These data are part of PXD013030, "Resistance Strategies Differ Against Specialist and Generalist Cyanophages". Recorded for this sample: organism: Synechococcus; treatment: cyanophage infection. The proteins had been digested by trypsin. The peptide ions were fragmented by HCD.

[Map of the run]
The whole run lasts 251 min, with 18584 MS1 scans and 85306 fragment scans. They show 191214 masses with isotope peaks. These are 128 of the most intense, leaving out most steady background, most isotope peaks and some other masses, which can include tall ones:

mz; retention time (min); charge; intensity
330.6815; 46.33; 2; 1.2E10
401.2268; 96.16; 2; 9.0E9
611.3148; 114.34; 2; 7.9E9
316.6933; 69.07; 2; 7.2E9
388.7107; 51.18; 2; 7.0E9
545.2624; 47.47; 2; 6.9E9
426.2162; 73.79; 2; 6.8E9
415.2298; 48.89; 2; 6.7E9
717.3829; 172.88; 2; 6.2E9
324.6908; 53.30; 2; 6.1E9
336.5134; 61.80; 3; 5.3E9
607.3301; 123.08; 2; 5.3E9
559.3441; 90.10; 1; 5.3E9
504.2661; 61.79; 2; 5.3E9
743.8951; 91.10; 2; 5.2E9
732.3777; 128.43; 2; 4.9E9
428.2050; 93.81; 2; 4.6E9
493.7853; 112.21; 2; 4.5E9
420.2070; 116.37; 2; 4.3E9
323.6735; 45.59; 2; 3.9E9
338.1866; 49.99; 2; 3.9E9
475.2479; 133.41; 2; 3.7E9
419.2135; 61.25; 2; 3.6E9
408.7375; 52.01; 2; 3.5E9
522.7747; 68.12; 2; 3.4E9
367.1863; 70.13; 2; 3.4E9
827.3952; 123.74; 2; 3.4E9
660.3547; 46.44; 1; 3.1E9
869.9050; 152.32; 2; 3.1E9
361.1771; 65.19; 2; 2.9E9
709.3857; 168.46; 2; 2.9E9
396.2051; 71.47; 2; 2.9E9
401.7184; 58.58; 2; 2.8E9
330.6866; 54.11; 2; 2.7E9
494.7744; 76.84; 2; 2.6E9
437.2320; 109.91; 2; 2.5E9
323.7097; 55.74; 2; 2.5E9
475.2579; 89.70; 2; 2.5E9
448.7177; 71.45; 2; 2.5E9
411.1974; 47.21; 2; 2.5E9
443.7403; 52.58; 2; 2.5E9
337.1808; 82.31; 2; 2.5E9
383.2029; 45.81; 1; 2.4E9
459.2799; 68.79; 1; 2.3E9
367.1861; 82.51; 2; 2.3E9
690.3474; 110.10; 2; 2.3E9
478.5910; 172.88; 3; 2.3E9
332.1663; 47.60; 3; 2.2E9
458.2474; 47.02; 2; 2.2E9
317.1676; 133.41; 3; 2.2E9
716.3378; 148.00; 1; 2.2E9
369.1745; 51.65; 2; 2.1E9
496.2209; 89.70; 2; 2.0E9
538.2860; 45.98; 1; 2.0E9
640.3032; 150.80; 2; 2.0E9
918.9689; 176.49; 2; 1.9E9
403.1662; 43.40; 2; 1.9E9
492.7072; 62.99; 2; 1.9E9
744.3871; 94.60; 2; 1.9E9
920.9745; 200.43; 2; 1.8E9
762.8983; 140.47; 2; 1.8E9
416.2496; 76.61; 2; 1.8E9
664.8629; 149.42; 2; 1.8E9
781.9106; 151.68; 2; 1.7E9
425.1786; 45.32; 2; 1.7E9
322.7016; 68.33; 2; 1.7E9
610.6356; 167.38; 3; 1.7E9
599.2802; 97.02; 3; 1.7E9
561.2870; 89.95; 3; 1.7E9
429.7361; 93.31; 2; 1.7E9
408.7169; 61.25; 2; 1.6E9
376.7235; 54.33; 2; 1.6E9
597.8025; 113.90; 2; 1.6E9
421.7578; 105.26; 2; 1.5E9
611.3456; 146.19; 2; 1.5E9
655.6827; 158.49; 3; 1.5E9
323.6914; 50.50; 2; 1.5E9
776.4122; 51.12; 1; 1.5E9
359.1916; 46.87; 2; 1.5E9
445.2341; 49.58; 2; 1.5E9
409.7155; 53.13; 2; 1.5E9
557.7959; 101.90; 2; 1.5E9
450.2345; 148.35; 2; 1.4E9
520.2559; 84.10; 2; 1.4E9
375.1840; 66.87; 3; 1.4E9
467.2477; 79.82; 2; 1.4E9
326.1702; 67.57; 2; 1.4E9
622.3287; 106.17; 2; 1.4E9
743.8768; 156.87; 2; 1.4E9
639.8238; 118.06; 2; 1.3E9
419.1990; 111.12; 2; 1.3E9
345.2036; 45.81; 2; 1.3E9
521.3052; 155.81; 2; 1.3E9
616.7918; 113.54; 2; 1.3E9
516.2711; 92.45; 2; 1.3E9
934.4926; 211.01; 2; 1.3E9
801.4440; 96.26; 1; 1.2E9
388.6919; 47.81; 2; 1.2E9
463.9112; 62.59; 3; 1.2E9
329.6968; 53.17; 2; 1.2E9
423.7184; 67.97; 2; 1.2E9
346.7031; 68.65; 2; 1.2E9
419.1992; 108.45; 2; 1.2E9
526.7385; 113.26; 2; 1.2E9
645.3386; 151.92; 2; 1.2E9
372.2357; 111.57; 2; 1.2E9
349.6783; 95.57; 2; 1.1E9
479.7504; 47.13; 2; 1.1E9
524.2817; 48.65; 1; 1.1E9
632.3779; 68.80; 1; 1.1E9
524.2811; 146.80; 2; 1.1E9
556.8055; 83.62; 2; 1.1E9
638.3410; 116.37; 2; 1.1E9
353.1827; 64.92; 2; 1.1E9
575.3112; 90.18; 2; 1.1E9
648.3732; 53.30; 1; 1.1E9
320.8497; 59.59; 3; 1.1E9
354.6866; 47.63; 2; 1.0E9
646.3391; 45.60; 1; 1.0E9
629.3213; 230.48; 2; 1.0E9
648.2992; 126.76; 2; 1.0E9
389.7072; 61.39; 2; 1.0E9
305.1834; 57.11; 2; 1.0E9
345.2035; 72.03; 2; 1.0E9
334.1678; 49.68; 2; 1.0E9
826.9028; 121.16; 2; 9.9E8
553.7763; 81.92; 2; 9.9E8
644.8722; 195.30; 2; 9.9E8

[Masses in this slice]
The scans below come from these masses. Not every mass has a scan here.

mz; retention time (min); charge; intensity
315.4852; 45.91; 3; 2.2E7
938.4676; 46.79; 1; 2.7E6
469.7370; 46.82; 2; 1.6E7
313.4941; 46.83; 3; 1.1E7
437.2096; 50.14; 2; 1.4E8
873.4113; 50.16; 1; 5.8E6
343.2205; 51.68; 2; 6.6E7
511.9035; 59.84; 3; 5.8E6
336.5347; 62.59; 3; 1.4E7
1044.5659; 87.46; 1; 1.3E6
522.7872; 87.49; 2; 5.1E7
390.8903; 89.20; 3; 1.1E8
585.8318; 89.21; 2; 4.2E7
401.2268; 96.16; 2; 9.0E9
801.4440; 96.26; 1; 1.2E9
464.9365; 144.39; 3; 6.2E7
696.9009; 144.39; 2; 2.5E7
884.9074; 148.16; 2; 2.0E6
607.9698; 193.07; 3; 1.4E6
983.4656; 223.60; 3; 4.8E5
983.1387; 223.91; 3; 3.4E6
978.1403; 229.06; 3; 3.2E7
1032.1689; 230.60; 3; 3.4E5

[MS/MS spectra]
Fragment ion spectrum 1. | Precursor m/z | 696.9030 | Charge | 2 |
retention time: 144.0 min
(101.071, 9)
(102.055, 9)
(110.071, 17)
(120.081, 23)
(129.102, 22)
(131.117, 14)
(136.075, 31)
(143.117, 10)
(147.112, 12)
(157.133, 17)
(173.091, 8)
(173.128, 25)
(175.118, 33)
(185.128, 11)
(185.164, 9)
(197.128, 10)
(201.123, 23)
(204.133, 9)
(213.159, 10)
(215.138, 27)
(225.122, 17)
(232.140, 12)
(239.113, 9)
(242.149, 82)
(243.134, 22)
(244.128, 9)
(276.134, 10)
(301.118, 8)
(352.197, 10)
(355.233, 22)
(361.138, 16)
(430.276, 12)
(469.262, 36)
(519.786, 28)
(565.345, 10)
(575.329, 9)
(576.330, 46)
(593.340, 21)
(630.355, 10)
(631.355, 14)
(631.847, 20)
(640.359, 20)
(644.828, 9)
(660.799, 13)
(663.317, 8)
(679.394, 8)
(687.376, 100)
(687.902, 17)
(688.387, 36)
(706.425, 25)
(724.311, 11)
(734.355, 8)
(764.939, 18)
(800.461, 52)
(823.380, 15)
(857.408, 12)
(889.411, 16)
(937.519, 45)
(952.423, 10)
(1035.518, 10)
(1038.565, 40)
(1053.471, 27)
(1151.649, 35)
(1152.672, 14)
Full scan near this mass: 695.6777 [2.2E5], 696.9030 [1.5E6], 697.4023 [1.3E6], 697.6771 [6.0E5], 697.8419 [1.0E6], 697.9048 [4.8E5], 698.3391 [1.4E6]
Possible sequences:
* IQLTHLGADVIGR [0.99]
Peak annotations: 101.071 Imm-Q; 110.071 Imm-H; 175.118 y1; 185.164 int VI-28; 197.128 int LT-18; 213.159 int VI; 215.138 int LT; 225.122 b2-17; 232.140 y2; 239.113 int TH; 242.149 b2; 352.197 int LTH; 355.233 b3; 469.262 y9^2; 519.786 y10^2; 565.345 a5; 575.329 b5-18; 576.330 y11^2; 593.340 b5; 630.355 y6; 631.355 y12-18^2; 631.847 y12-17^2; 640.359 y12^2; 687.376 y7; 688.387 parent-17^2; 706.425 b6; 800.461 y8; 937.519 y9; 1038.565 y10; 1151.649 y11

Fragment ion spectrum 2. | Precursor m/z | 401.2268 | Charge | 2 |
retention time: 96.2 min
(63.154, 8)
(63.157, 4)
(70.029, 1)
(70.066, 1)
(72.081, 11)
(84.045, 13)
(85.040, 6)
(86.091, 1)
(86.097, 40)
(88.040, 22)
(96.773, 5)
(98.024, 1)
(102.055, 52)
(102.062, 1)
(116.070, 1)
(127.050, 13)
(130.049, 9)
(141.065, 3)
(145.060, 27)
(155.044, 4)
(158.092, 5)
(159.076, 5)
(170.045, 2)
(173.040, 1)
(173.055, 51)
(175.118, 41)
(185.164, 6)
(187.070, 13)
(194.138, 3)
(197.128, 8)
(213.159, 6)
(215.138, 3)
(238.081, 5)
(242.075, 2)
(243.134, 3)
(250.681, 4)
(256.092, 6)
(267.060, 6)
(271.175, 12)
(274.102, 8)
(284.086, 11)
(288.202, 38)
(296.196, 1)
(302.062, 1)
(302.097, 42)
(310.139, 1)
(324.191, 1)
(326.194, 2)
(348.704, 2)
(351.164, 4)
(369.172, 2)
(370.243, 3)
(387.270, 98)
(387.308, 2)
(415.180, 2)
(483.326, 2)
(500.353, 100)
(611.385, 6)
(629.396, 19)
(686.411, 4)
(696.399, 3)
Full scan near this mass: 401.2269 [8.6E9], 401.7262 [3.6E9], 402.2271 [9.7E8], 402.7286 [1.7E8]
Possible sequences:
* DGEIVLR [0.99]
Peak annotations: 72.081 Imm-V; 84.045 Imm-E-18; 86.097 Imm-L/I; 88.040 a1; 102.055 Imm-E; 145.060 a2; 155.044 b2-18; 158.092 y1-17; 159.076 int GE-28; 173.055 b2; 175.118 y1; 185.164 int IV-28; 187.070 int GE; 213.159 int IV; 215.138 int EI-28; 243.134 int EI; 250.681 y4^2; 271.175 y2-17; 274.102 a3; 284.086 b3-18; 288.202 y2; 302.097 b3; 370.243 y3-17; 387.270 y3; 415.180 b4; 483.326 y4-17; 500.353 y4; 611.385 y5-18; 629.396 y5; 686.411 y6

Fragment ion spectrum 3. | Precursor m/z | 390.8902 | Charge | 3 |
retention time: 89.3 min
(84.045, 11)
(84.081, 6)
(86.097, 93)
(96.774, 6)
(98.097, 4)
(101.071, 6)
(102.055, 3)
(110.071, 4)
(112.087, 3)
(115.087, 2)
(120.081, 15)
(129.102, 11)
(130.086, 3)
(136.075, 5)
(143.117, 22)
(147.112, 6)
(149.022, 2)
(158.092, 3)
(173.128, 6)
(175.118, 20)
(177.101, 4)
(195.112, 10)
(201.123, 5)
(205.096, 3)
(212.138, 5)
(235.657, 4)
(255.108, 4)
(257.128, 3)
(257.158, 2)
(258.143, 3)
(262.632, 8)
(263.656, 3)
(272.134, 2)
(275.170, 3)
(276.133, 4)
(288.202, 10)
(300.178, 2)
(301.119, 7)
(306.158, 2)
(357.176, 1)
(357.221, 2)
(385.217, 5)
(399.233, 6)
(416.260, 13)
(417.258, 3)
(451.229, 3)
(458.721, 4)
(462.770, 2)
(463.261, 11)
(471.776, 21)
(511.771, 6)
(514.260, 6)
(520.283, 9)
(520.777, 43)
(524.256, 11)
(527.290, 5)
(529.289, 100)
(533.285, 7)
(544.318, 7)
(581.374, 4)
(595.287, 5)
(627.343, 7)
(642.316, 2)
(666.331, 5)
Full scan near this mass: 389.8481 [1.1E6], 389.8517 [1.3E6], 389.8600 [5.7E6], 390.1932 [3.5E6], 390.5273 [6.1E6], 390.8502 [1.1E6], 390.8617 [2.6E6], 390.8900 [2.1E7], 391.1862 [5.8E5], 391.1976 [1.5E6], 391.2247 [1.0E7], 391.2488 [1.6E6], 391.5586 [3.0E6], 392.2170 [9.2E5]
Possible sequences:
* IDRIEQQLR [0.99]
Peak annotations: 84.045 Imm-E-18; 86.097 Imm-L/I; 101.071 Imm-Q; 102.055 Imm-E; 112.087 Imm-R-17; 158.092 y1-17; 175.118 y1; 201.123 a2; 272.134 int DR; 288.202 y2; 357.221 a3; 385.217 b3; 399.233 y3-17; 416.260 y3; 462.770 y7-18^2; 463.261 y7-17^2; 471.776 y7^2; 514.260 int DRIE; 520.283 y8-18^2; 520.777 y8-17^2; 527.290 y4-17; 529.289 y8^2; 544.318 y4; 627.343 b5

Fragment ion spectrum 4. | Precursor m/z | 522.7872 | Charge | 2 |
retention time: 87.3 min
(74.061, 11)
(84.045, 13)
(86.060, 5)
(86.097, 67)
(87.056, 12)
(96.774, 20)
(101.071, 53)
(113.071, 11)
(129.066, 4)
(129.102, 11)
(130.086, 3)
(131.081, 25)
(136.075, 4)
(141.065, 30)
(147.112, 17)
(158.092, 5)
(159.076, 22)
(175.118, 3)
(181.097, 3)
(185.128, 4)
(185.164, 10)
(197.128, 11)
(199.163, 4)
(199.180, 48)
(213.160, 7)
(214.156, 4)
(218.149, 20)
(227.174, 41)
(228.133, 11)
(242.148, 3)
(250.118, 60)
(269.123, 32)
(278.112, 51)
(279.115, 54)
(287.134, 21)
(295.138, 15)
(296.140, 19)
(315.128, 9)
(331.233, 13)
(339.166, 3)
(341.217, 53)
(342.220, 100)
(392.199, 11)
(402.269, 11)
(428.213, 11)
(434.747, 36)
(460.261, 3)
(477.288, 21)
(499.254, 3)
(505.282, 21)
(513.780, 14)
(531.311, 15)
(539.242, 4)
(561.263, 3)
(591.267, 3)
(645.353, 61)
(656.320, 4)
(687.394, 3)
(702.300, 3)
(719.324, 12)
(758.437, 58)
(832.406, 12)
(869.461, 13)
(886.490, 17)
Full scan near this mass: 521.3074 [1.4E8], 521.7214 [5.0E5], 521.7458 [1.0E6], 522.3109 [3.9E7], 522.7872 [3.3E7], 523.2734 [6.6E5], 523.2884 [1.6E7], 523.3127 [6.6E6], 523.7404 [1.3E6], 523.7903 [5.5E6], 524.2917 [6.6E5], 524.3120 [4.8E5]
Possible sequences:
* GTQINEALAK [0.99]
Peak annotations: 74.061 Imm-T; 84.045 Imm-E-18; 86.097 Imm-L/I; 87.056 Imm-N; 101.071 Imm-Q; 129.102 y1-18; 130.086 y1-17; 131.081 a2; 141.065 b2-18; 147.112 y1; 159.076 b2; 218.149 y2; 269.123 b3-18; 287.134 b3; 315.128 int NEA; 331.233 y3; 402.269 y4; 428.213 int INEA; 434.747 y8-18^2; 513.780 parent-18^2; 531.311 y5; 645.353 y6; 758.437 y7; 869.461 y8-17; 886.490 y8

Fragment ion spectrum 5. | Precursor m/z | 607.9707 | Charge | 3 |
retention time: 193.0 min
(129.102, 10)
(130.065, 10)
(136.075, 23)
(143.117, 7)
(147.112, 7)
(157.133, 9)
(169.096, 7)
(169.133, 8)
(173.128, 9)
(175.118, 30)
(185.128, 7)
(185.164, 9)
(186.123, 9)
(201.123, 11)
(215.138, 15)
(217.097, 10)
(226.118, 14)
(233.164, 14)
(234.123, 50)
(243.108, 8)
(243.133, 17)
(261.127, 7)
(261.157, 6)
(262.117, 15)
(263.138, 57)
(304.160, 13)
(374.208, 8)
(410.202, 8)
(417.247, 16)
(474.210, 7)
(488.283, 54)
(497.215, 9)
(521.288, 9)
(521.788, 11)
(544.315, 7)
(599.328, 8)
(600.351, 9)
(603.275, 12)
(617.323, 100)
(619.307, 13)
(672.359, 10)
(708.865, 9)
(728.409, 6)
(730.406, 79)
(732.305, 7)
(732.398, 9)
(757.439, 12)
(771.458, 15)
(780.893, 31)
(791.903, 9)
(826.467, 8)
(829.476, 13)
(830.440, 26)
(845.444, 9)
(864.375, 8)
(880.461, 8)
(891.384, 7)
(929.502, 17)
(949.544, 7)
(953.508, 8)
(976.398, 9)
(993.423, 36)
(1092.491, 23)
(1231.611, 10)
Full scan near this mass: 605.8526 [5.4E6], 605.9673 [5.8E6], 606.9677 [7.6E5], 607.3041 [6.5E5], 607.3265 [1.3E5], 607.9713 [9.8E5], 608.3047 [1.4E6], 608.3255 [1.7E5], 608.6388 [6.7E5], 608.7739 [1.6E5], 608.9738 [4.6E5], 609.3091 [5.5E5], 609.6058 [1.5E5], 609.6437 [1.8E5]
Possible sequences:
* NFGSK[Carbamidomethyl]SADEVIEALER [0.85]
Peak annotations: 157.133 int AL-28; 175.118 y1; 185.128 int AL; 215.138 int IE-28; 234.123 a2; 243.133 int IE; 262.117 b2; 304.160 y2; 417.247 y3; 488.283 y4; 497.215 b9^2; 617.323 y5; 708.865 y12^2; 730.406 y6; 780.893 y14^2; 829.476 y7; 864.375 b8; 976.398 b9-17; 993.423 b9; 1092.491 b10; 1231.611 y11

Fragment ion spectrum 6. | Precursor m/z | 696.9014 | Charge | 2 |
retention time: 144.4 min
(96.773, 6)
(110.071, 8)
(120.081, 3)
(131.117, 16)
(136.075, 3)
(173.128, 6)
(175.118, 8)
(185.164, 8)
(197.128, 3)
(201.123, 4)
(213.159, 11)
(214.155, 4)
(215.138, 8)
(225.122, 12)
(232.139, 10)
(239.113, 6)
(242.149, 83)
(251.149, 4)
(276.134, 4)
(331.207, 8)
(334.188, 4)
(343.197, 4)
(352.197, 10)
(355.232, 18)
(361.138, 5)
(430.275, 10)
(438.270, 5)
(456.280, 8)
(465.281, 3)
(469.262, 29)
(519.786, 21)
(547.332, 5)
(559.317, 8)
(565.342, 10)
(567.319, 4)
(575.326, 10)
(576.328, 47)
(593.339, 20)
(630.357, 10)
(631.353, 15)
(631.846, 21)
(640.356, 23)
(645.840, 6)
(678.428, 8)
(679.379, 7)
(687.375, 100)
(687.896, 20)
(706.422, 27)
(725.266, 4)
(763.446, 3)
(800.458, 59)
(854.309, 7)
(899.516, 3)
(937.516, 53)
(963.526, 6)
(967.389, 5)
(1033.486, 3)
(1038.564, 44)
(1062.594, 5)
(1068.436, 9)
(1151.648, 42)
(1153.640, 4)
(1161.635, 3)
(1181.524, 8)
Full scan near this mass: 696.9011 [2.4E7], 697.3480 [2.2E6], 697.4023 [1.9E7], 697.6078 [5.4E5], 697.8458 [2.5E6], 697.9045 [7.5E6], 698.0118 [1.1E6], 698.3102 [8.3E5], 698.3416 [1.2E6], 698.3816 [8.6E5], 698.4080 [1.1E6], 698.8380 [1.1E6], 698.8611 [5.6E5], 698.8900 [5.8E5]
Same precursor as scan 1 and at about the same time. Shared peaks include scan 1's y8, y9, y9^2, y10, y10^2, y11, y11^2 and y12^2.
Possible sequences:
* IQLTHLGADVIGR [0.95]
Peak annotations: 110.071 Imm-H; 175.118 y1; 197.128 int LT-18; 214.155 a2; 215.138 int LT; 225.122 b2-17; 232.139 y2; 239.113 int TH; 242.149 b2; 251.149 int HL; 334.188 int LTH-18; 343.197 int QLT; 352.197 int LTH; 355.232 b3; 438.270 b4-18; 456.280 b4; 465.281 int LTHL; 469.262 y9^2; 519.786 y10^2; 559.317 y5; 565.342 a5; 567.319 y11-18^2; 575.326 b5-18; 576.328 y11^2; 593.339 b5; 630.357 y6; 631.353 y12-18^2; 631.846 y12-17^2; 640.356 y12^2; 678.428 a6; 687.375 y7; 687.896 parent-18^2; 706.422 b6; 763.446 b7; 800.458 y8; 937.516 y9; 1038.564 y10; 1151.648 y11
Further peaks fit a co-eluting peptide: IVITLEC[Carbamidomethyl]TEC[Carbamidomethyl]R, 2+, precursor 697.34. Ions: 213.159 b2; 725.266 y5; 854.309 y6; 967.389 y7; 1068.436 y8; 1181.524 y9

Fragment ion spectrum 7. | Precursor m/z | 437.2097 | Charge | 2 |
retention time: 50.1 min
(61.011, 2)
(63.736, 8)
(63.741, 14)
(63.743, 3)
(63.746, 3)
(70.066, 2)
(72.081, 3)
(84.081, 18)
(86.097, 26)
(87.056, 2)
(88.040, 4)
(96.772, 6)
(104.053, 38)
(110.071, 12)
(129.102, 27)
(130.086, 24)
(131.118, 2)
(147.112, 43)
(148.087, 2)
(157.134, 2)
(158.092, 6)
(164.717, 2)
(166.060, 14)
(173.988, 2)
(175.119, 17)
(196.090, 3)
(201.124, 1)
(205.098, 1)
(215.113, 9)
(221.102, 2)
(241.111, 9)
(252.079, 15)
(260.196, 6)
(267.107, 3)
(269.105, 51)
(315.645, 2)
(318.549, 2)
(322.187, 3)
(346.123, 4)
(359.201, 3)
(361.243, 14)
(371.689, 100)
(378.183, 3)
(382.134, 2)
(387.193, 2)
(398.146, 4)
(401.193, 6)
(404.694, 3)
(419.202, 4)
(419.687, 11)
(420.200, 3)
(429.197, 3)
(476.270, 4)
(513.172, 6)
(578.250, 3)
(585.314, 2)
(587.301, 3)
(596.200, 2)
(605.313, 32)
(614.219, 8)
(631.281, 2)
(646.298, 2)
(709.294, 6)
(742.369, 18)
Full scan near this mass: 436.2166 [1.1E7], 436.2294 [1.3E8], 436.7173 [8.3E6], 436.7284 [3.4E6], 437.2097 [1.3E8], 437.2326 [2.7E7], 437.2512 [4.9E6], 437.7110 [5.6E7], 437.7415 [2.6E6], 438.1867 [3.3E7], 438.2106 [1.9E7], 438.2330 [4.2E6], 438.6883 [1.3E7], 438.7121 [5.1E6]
Possible sequences:
* MHEDTLK [0.99]
Peak annotations: 84.081 Imm-K-17; 86.097 Imm-L/I; 88.040 Imm-D; 104.053 Imm-M; 110.071 Imm-H; 129.102 y1-18; 130.086 y1-17; 147.112 y1; 241.111 a2; 260.196 y2; 267.107 int HE; 269.105 b2; 346.123 int EDT; 361.243 y3; 371.689 y6^2; 382.134 int HED; 398.146 b3; 476.270 y4; 513.172 b4; 587.301 y5-18; 605.313 y5; 614.219 b5; 709.294 b6-18; 742.369 y6

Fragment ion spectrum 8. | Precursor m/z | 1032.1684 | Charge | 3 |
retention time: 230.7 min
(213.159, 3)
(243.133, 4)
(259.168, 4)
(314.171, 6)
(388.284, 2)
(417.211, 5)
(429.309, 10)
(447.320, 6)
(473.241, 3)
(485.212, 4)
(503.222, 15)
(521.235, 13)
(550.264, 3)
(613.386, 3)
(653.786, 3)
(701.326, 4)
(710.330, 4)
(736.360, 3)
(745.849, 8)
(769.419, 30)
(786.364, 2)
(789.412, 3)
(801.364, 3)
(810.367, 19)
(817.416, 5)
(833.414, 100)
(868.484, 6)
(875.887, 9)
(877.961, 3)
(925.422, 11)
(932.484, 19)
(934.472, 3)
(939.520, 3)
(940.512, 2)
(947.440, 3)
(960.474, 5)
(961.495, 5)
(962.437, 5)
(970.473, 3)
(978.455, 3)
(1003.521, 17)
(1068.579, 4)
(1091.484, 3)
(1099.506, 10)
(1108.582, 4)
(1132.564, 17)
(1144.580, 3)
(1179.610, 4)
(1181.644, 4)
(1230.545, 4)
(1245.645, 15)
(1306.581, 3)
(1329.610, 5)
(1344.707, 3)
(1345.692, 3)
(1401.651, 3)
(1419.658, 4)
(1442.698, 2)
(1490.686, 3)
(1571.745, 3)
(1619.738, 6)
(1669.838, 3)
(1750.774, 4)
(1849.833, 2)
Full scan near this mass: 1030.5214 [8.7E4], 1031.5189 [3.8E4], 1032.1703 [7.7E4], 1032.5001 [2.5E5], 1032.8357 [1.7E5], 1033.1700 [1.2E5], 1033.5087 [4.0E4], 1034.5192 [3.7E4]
Possible sequences:
* GTSFGAPC[Carbamidomethyl]ALENTLAEMVIEAVPSVEM[Oxidation]VR [0.99]
Peak annotations: 213.159 int VI; 243.133 int LE; 314.171 int ALE; 417.211 y7^2; 473.241 int EMVI; 503.222 b6-18; 521.235 b6; 550.264 y4; 736.360 y6; 769.419 y7-64; 833.414 y7; 868.484 y8-64; 932.484 y8; 939.520 y9-64; 962.437 b10; 1003.521 y9; 1091.484 b11; 1132.564 y10; 1181.644 y11-64; 1245.645 y11; 1306.581 b13; 1344.707 y12; 1401.651 b14-18; 1419.658 b14; 1490.686 b15; 1619.738 b16; 1750.774 b17; 1849.833 b18

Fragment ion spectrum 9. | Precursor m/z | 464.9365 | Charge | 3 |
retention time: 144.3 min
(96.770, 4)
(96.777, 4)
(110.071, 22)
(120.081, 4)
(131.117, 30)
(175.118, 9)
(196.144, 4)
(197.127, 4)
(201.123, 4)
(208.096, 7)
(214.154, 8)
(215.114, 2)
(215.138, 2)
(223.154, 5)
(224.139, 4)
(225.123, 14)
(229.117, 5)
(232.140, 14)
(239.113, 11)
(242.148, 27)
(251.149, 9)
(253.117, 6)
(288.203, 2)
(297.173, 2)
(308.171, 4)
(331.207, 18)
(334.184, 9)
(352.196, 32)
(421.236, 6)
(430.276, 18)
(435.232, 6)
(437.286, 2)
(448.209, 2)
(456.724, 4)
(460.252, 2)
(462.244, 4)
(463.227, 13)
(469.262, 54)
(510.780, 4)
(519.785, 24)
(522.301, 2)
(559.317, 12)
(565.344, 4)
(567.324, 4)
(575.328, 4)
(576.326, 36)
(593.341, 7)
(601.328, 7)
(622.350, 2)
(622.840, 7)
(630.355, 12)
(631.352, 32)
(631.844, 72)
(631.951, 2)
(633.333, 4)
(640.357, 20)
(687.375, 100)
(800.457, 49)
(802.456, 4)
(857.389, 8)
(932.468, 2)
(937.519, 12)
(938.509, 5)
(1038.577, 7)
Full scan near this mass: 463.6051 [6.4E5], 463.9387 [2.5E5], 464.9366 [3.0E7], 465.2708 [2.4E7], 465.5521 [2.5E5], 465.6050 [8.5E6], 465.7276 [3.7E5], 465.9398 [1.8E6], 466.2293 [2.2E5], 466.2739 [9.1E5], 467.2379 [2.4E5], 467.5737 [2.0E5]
The same neutral mass as scan 6, in a different charge state and at about the same time. Shared peaks include that scan's y6, y7, y8, y9, y9^2, y10^2, y11^2 and y12^2.
Possible sequences:
* IQLTHLGADVIGR [0.98]
Peak annotations: 110.071 Imm-H; 175.118 y1; 197.127 int LT-18; 214.154 a2; 215.114 y2-17; 215.138 int LT; 223.154 int HL-28; 224.139 b2-18; 225.123 b2-17; 232.140 y2; 239.113 int TH; 242.148 b2; 251.149 int HL; 297.173 b5^2; 308.171 int HLG; 334.184 int LTH-18; 352.196 int LTH; 460.252 y9-18^2; 469.262 y9^2; 510.780 y10-18^2; 519.785 y10^2; 559.317 y5; 565.344 a5; 567.324 y11-18^2; 575.328 b5-18; 576.326 y11^2; 593.341 b5; 601.328 b12-17^2; 630.355 y6; 631.352 y12-18^2; 631.844 y12-17^2; 640.357 y12^2; 687.375 y7; 800.457 y8; 937.519 y9

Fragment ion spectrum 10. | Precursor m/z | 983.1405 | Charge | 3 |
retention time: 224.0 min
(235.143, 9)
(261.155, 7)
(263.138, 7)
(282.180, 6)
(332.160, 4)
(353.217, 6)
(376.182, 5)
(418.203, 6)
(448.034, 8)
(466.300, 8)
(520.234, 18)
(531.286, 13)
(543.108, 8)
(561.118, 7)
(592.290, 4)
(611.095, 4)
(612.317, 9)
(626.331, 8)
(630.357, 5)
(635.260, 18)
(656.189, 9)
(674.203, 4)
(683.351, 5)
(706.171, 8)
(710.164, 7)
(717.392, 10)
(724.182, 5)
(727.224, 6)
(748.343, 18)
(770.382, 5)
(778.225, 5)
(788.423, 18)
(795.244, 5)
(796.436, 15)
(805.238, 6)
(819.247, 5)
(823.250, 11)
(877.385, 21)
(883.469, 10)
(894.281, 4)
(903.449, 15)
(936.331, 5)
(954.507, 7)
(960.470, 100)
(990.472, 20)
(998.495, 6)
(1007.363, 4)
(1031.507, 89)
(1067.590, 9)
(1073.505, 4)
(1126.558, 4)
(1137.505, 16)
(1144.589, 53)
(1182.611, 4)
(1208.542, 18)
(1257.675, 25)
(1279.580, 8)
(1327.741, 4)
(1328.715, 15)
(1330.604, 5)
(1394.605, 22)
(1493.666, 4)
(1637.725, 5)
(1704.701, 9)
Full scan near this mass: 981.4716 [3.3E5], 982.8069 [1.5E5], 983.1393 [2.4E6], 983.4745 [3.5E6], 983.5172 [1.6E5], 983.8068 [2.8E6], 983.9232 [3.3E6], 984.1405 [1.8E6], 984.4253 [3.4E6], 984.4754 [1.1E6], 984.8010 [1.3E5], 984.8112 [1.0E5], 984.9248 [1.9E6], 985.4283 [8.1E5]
Possible sequences:
* IAPALC[Carbamidomethyl]GLSALDQGSVDAAM[Oxidation]LELDGSDNK [0.99]
Peak annotations: 261.155 y2; 282.180 b3; 353.217 b4; 376.182 y3; 466.300 b5; 520.234 y5; 612.317 int PALC[Carbamidomethyl]GL; 626.331 b6; 635.260 y6; 683.351 b7; 748.343 y7; 796.436 b8; 877.385 y8; 883.469 b9; 954.507 b10; 990.472 y9; 1067.590 b11; 1073.505 y10-64; 1137.505 y10; 1182.611 b12; 1208.542 y11; 1279.580 y12; 1330.604 y13-64; 1394.605 y13; 1493.666 y14; 1637.725 y16

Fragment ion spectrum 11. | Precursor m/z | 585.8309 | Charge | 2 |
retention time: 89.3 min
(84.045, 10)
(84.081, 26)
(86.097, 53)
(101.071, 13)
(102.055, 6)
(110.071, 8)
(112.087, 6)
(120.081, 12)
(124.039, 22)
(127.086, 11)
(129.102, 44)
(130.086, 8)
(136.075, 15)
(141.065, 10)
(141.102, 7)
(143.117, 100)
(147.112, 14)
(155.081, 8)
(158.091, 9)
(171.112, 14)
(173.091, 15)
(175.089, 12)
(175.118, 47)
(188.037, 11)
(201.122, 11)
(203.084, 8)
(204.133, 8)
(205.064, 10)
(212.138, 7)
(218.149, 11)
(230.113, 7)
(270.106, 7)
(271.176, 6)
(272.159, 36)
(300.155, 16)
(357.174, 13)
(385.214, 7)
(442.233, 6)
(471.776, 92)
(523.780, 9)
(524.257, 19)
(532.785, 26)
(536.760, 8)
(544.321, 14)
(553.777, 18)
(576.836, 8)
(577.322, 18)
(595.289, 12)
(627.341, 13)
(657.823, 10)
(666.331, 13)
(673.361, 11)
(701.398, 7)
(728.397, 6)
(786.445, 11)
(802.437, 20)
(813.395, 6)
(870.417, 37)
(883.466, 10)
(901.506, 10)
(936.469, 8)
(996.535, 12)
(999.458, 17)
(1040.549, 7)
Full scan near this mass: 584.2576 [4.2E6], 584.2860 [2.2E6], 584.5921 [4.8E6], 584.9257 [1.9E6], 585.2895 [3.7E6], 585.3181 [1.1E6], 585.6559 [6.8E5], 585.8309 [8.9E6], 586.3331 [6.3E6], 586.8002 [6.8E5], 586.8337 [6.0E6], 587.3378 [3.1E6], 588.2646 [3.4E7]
The same neutral mass as scan 3, at another charge and at about the same time. Shared peaks include that scan's b3, b5, y1, y4 and y7^2.
Possible sequences:
* IDRIEQQLR [0.99]
Peak annotations: 84.045 Imm-E-18; 86.097 Imm-L/I; 101.071 Imm-Q; 102.055 Imm-E; 112.087 Imm-R-17; 158.091 y1-17; 175.118 y1; 201.122 a2; 271.176 y2-17; 385.214 b3; 442.233 b7^2; 471.776 y7^2; 544.321 y4; 577.322 parent-17^2; 627.341 b5; 673.361 y5; 786.445 y6; 883.466 b7; 996.535 b8; 1040.549 y8-17

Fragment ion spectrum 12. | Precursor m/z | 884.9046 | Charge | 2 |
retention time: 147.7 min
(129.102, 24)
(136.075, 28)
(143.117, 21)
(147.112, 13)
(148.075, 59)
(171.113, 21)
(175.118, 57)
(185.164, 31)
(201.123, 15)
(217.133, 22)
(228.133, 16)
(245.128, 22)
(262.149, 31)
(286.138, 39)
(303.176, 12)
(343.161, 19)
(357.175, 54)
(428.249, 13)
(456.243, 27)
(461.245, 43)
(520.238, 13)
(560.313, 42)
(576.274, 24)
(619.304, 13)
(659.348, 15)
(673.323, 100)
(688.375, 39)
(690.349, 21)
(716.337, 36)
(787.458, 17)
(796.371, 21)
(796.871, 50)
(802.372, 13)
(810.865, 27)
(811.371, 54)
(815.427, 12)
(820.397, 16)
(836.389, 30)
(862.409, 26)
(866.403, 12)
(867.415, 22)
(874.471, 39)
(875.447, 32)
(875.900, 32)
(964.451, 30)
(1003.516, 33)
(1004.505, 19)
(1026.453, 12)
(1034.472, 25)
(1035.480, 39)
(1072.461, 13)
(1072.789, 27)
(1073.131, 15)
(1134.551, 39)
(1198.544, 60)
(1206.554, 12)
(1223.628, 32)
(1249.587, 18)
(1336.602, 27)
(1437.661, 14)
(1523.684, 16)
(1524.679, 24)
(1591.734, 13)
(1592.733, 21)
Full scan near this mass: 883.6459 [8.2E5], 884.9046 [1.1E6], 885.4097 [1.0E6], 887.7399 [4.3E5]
Possible sequences:
* FPSTSDMESVQGSIQR [0.75]
Peak annotations: 175.118 y1; 217.133 a2; 245.128 b2; 286.138 int PST; 303.176 y2; 520.238 b5; 560.313 y5; 688.375 y6; 802.372 y15-18^2; 811.371 y15^2; 874.471 y8; 875.900 parent-18^2; 1003.516 y9; 1134.551 y10; 1249.587 y11; 1336.602 y12; 1437.661 y13; 1524.679 y14

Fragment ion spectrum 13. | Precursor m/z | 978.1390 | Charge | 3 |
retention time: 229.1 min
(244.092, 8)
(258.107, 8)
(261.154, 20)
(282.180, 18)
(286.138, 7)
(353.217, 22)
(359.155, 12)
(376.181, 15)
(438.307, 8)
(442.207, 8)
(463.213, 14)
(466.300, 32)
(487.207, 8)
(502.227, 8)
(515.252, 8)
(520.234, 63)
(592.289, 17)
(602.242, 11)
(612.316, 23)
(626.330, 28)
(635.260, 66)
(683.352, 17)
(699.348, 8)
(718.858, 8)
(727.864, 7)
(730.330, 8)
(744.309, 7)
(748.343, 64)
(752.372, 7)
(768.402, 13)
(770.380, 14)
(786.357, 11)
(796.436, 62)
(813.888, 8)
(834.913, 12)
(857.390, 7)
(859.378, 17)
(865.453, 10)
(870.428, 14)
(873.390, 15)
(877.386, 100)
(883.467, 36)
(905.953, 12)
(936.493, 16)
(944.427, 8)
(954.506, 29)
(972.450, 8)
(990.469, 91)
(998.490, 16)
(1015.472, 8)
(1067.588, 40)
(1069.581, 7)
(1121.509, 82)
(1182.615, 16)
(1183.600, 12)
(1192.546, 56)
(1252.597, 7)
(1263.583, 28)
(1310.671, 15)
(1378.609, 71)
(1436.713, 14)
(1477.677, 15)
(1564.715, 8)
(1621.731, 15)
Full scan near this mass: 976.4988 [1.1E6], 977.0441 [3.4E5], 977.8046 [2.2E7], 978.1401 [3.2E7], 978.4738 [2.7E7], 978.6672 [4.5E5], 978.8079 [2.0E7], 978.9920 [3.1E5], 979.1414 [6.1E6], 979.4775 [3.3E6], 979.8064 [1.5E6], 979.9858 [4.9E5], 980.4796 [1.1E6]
Possible sequences:
* IAPALC[Carbamidomethyl]GLSALDQGSVDAAMLELDGSDNK isolated at M+1 [0.99]
Peak annotations: 244.092 int DQ; 258.107 int DAA; 261.154 y2; 282.180 b3; 286.138 int VDA; 353.217 b4; 359.155 y3-17; 376.181 y3; 438.307 a5; 442.207 int PALC[Carbamidomethyl]; 463.213 y4; 466.300 b5; 502.227 y5-18; 520.234 y5; 612.316 int PALC[Carbamidomethyl]GL; 626.330 b6; 635.260 y6; 683.352 b7; 730.330 y7-18; 748.343 y7; 796.436 b8; 859.378 y8-18; 865.453 b9-18; 877.386 y8; 883.467 b9; 936.493 b10-18; 954.506 b10; 972.450 y9-18; 990.469 y9; 1067.588 b11; 1121.509 y10; 1182.615 b12; 1192.546 y11; 1263.583 y12; 1310.671 b13; 1378.609 y13; 1436.713 b15-18; 1477.677 y14; 1564.715 y15; 1621.731 y16

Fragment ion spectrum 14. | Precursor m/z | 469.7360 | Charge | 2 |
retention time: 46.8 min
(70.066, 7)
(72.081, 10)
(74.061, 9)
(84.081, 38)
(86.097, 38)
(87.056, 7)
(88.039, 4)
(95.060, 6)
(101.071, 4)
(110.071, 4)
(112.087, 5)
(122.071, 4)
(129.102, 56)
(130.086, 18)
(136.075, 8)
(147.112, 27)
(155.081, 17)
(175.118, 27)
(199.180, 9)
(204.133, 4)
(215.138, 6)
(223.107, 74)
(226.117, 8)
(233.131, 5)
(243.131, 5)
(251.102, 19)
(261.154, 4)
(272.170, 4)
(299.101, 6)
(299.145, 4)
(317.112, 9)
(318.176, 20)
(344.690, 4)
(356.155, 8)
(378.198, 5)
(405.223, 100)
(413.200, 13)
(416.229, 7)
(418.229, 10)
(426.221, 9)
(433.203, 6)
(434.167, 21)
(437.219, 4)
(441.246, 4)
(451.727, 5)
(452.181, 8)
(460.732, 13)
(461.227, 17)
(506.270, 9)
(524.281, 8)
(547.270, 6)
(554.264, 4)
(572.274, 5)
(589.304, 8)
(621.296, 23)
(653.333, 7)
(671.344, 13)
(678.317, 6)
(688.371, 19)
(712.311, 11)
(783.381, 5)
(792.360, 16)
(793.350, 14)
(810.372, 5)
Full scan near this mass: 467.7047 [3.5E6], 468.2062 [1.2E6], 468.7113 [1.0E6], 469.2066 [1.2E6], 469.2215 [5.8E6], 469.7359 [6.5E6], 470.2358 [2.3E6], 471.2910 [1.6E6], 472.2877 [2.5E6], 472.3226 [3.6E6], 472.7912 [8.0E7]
Possible sequences:
* SYVRDGNK [0.99]
Peak annotations: 72.081 Imm-V; 84.081 Imm-K-17; 87.056 Imm-N; 88.039 Imm-D; 112.087 Imm-R-17; 129.102 y1-18; 130.086 y1-17; 136.075 Imm-Y; 147.112 y1; 223.107 a2; 251.102 b2; 261.154 y2; 318.176 y3; 344.690 y6^2; 426.221 y7^2; 433.203 y4; 460.732 parent-18^2; 461.227 parent-17^2; 506.270 b4; 572.274 y5-17; 589.304 y5; 621.296 b5; 671.344 y6-17; 678.317 b6; 688.371 y6; 792.360 b7

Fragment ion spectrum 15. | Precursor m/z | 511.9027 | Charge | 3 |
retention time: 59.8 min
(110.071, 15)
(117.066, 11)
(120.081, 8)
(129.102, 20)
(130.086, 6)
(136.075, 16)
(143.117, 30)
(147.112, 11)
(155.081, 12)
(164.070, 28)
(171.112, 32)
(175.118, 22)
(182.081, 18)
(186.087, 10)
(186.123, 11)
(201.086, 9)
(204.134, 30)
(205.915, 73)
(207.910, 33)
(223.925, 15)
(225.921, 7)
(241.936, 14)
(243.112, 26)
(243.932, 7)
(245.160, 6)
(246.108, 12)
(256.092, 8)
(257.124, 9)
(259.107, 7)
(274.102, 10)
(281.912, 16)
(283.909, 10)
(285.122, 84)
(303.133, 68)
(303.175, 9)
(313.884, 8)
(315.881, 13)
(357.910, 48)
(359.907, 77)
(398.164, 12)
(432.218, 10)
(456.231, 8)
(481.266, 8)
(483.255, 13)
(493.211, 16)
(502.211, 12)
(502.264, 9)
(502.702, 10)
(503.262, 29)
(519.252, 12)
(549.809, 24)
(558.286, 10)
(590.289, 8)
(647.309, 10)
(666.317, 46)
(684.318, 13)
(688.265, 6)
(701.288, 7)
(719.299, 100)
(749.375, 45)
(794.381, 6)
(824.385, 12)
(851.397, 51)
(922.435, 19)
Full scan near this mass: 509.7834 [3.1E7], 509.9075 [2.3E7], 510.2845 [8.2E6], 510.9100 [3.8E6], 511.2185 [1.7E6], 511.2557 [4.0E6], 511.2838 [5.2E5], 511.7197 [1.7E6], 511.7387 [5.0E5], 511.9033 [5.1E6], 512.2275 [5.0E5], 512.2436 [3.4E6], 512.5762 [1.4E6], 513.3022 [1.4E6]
Possible sequences: none found

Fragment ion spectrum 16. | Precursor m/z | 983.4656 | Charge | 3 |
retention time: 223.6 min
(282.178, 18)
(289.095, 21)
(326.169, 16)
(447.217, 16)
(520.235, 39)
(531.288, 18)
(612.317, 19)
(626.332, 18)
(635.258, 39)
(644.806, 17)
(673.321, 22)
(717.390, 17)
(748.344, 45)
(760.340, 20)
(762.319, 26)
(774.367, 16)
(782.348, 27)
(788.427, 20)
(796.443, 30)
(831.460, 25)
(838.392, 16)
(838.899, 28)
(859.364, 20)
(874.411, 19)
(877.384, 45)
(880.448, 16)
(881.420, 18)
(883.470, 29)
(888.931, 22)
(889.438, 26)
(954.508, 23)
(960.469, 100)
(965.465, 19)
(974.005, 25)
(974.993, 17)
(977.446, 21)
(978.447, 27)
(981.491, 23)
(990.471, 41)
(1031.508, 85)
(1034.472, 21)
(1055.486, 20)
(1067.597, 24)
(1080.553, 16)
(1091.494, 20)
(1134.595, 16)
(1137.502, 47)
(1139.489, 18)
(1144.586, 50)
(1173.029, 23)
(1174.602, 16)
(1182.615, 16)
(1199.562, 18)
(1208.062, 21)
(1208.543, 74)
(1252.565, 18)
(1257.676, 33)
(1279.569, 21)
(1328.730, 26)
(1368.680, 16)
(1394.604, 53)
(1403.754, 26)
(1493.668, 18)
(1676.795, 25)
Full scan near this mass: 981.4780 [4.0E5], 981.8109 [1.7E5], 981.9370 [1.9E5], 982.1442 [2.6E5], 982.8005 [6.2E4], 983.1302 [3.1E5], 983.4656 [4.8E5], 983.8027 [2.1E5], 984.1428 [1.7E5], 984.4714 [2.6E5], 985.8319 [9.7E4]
Against scan 10, this peptide measures about 0.98 Da heavier. Recurring here: scan 10's y7, y8, y9, y10, y11, y12, y13 and y14.
Possible sequences:
* IAPALC[Carbamidomethyl]GLSALDQ[Deamidated]GSVDAAM[Oxidation]LELDGSDNK [0.75]
* IAPALC[Carbamidomethyl]GLSALDQGSVDAAM[Oxidation]LELDGSDNK isolated at M+1 [0.15]
The 1 Da shift has two readings: isotope or deamidation.
Peak annotations (top candidate): 282.178 b3; 520.235 y5; 612.317 int PALC[Carbamidomethyl]GL; 626.332 b6; 635.258 y6; 748.344 y7; 782.348 y15-17^2; 796.443 b8; 859.364 y8-18; 877.384 y8; 883.470 b9; 954.508 b10; 977.446 parent-18^3; 990.471 y9; 1067.597 b11; 1137.502 y10; 1182.615 b12; 1208.543 y11; 1279.569 y12; 1368.680 b14; 1394.604 y13; 1493.668 y14

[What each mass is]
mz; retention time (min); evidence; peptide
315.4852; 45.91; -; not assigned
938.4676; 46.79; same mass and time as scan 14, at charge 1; SYVRDGNK
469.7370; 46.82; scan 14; SYVRDGNK
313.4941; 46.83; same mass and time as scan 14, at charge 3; SYVRDGNK
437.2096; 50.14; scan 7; MHEDTLK
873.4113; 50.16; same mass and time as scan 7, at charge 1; MHEDTLK
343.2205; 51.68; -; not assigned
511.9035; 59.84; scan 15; not assigned
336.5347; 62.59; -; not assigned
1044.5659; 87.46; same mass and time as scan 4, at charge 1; GTQINEALAK
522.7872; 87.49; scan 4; GTQINEALAK
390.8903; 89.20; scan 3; IDRIEQQLR
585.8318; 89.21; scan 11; IDRIEQQLR
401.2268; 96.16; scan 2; DGEIVLR
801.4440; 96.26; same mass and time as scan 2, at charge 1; DGEIVLR
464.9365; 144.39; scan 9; IQLTHLGADVIGR
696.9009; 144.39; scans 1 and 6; IQLTHLGADVIGR
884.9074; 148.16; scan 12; FPSTSDMESVQGSIQR (uncertain)
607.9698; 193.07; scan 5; NFGSK[Carbamidomethyl]SADEVIEALER
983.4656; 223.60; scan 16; IAPALC[Carbamidomethyl]GLSALDQ[Deamidated]GSVDAAM[Oxidation]LELDGSDNK (uncertain)
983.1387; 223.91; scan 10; IAPALC[Carbamidomethyl]GLSALDQGSVDAAM[Oxidation]LELDGSDNK
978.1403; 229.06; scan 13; IAPALC[Carbamidomethyl]GLSALDQGSVDAAMLELDGSDNK isolated at M+1
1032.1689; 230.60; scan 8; GTSFGAPC[Carbamidomethyl]ALENTLAEMVIEAVPSVEM[Oxidation]VR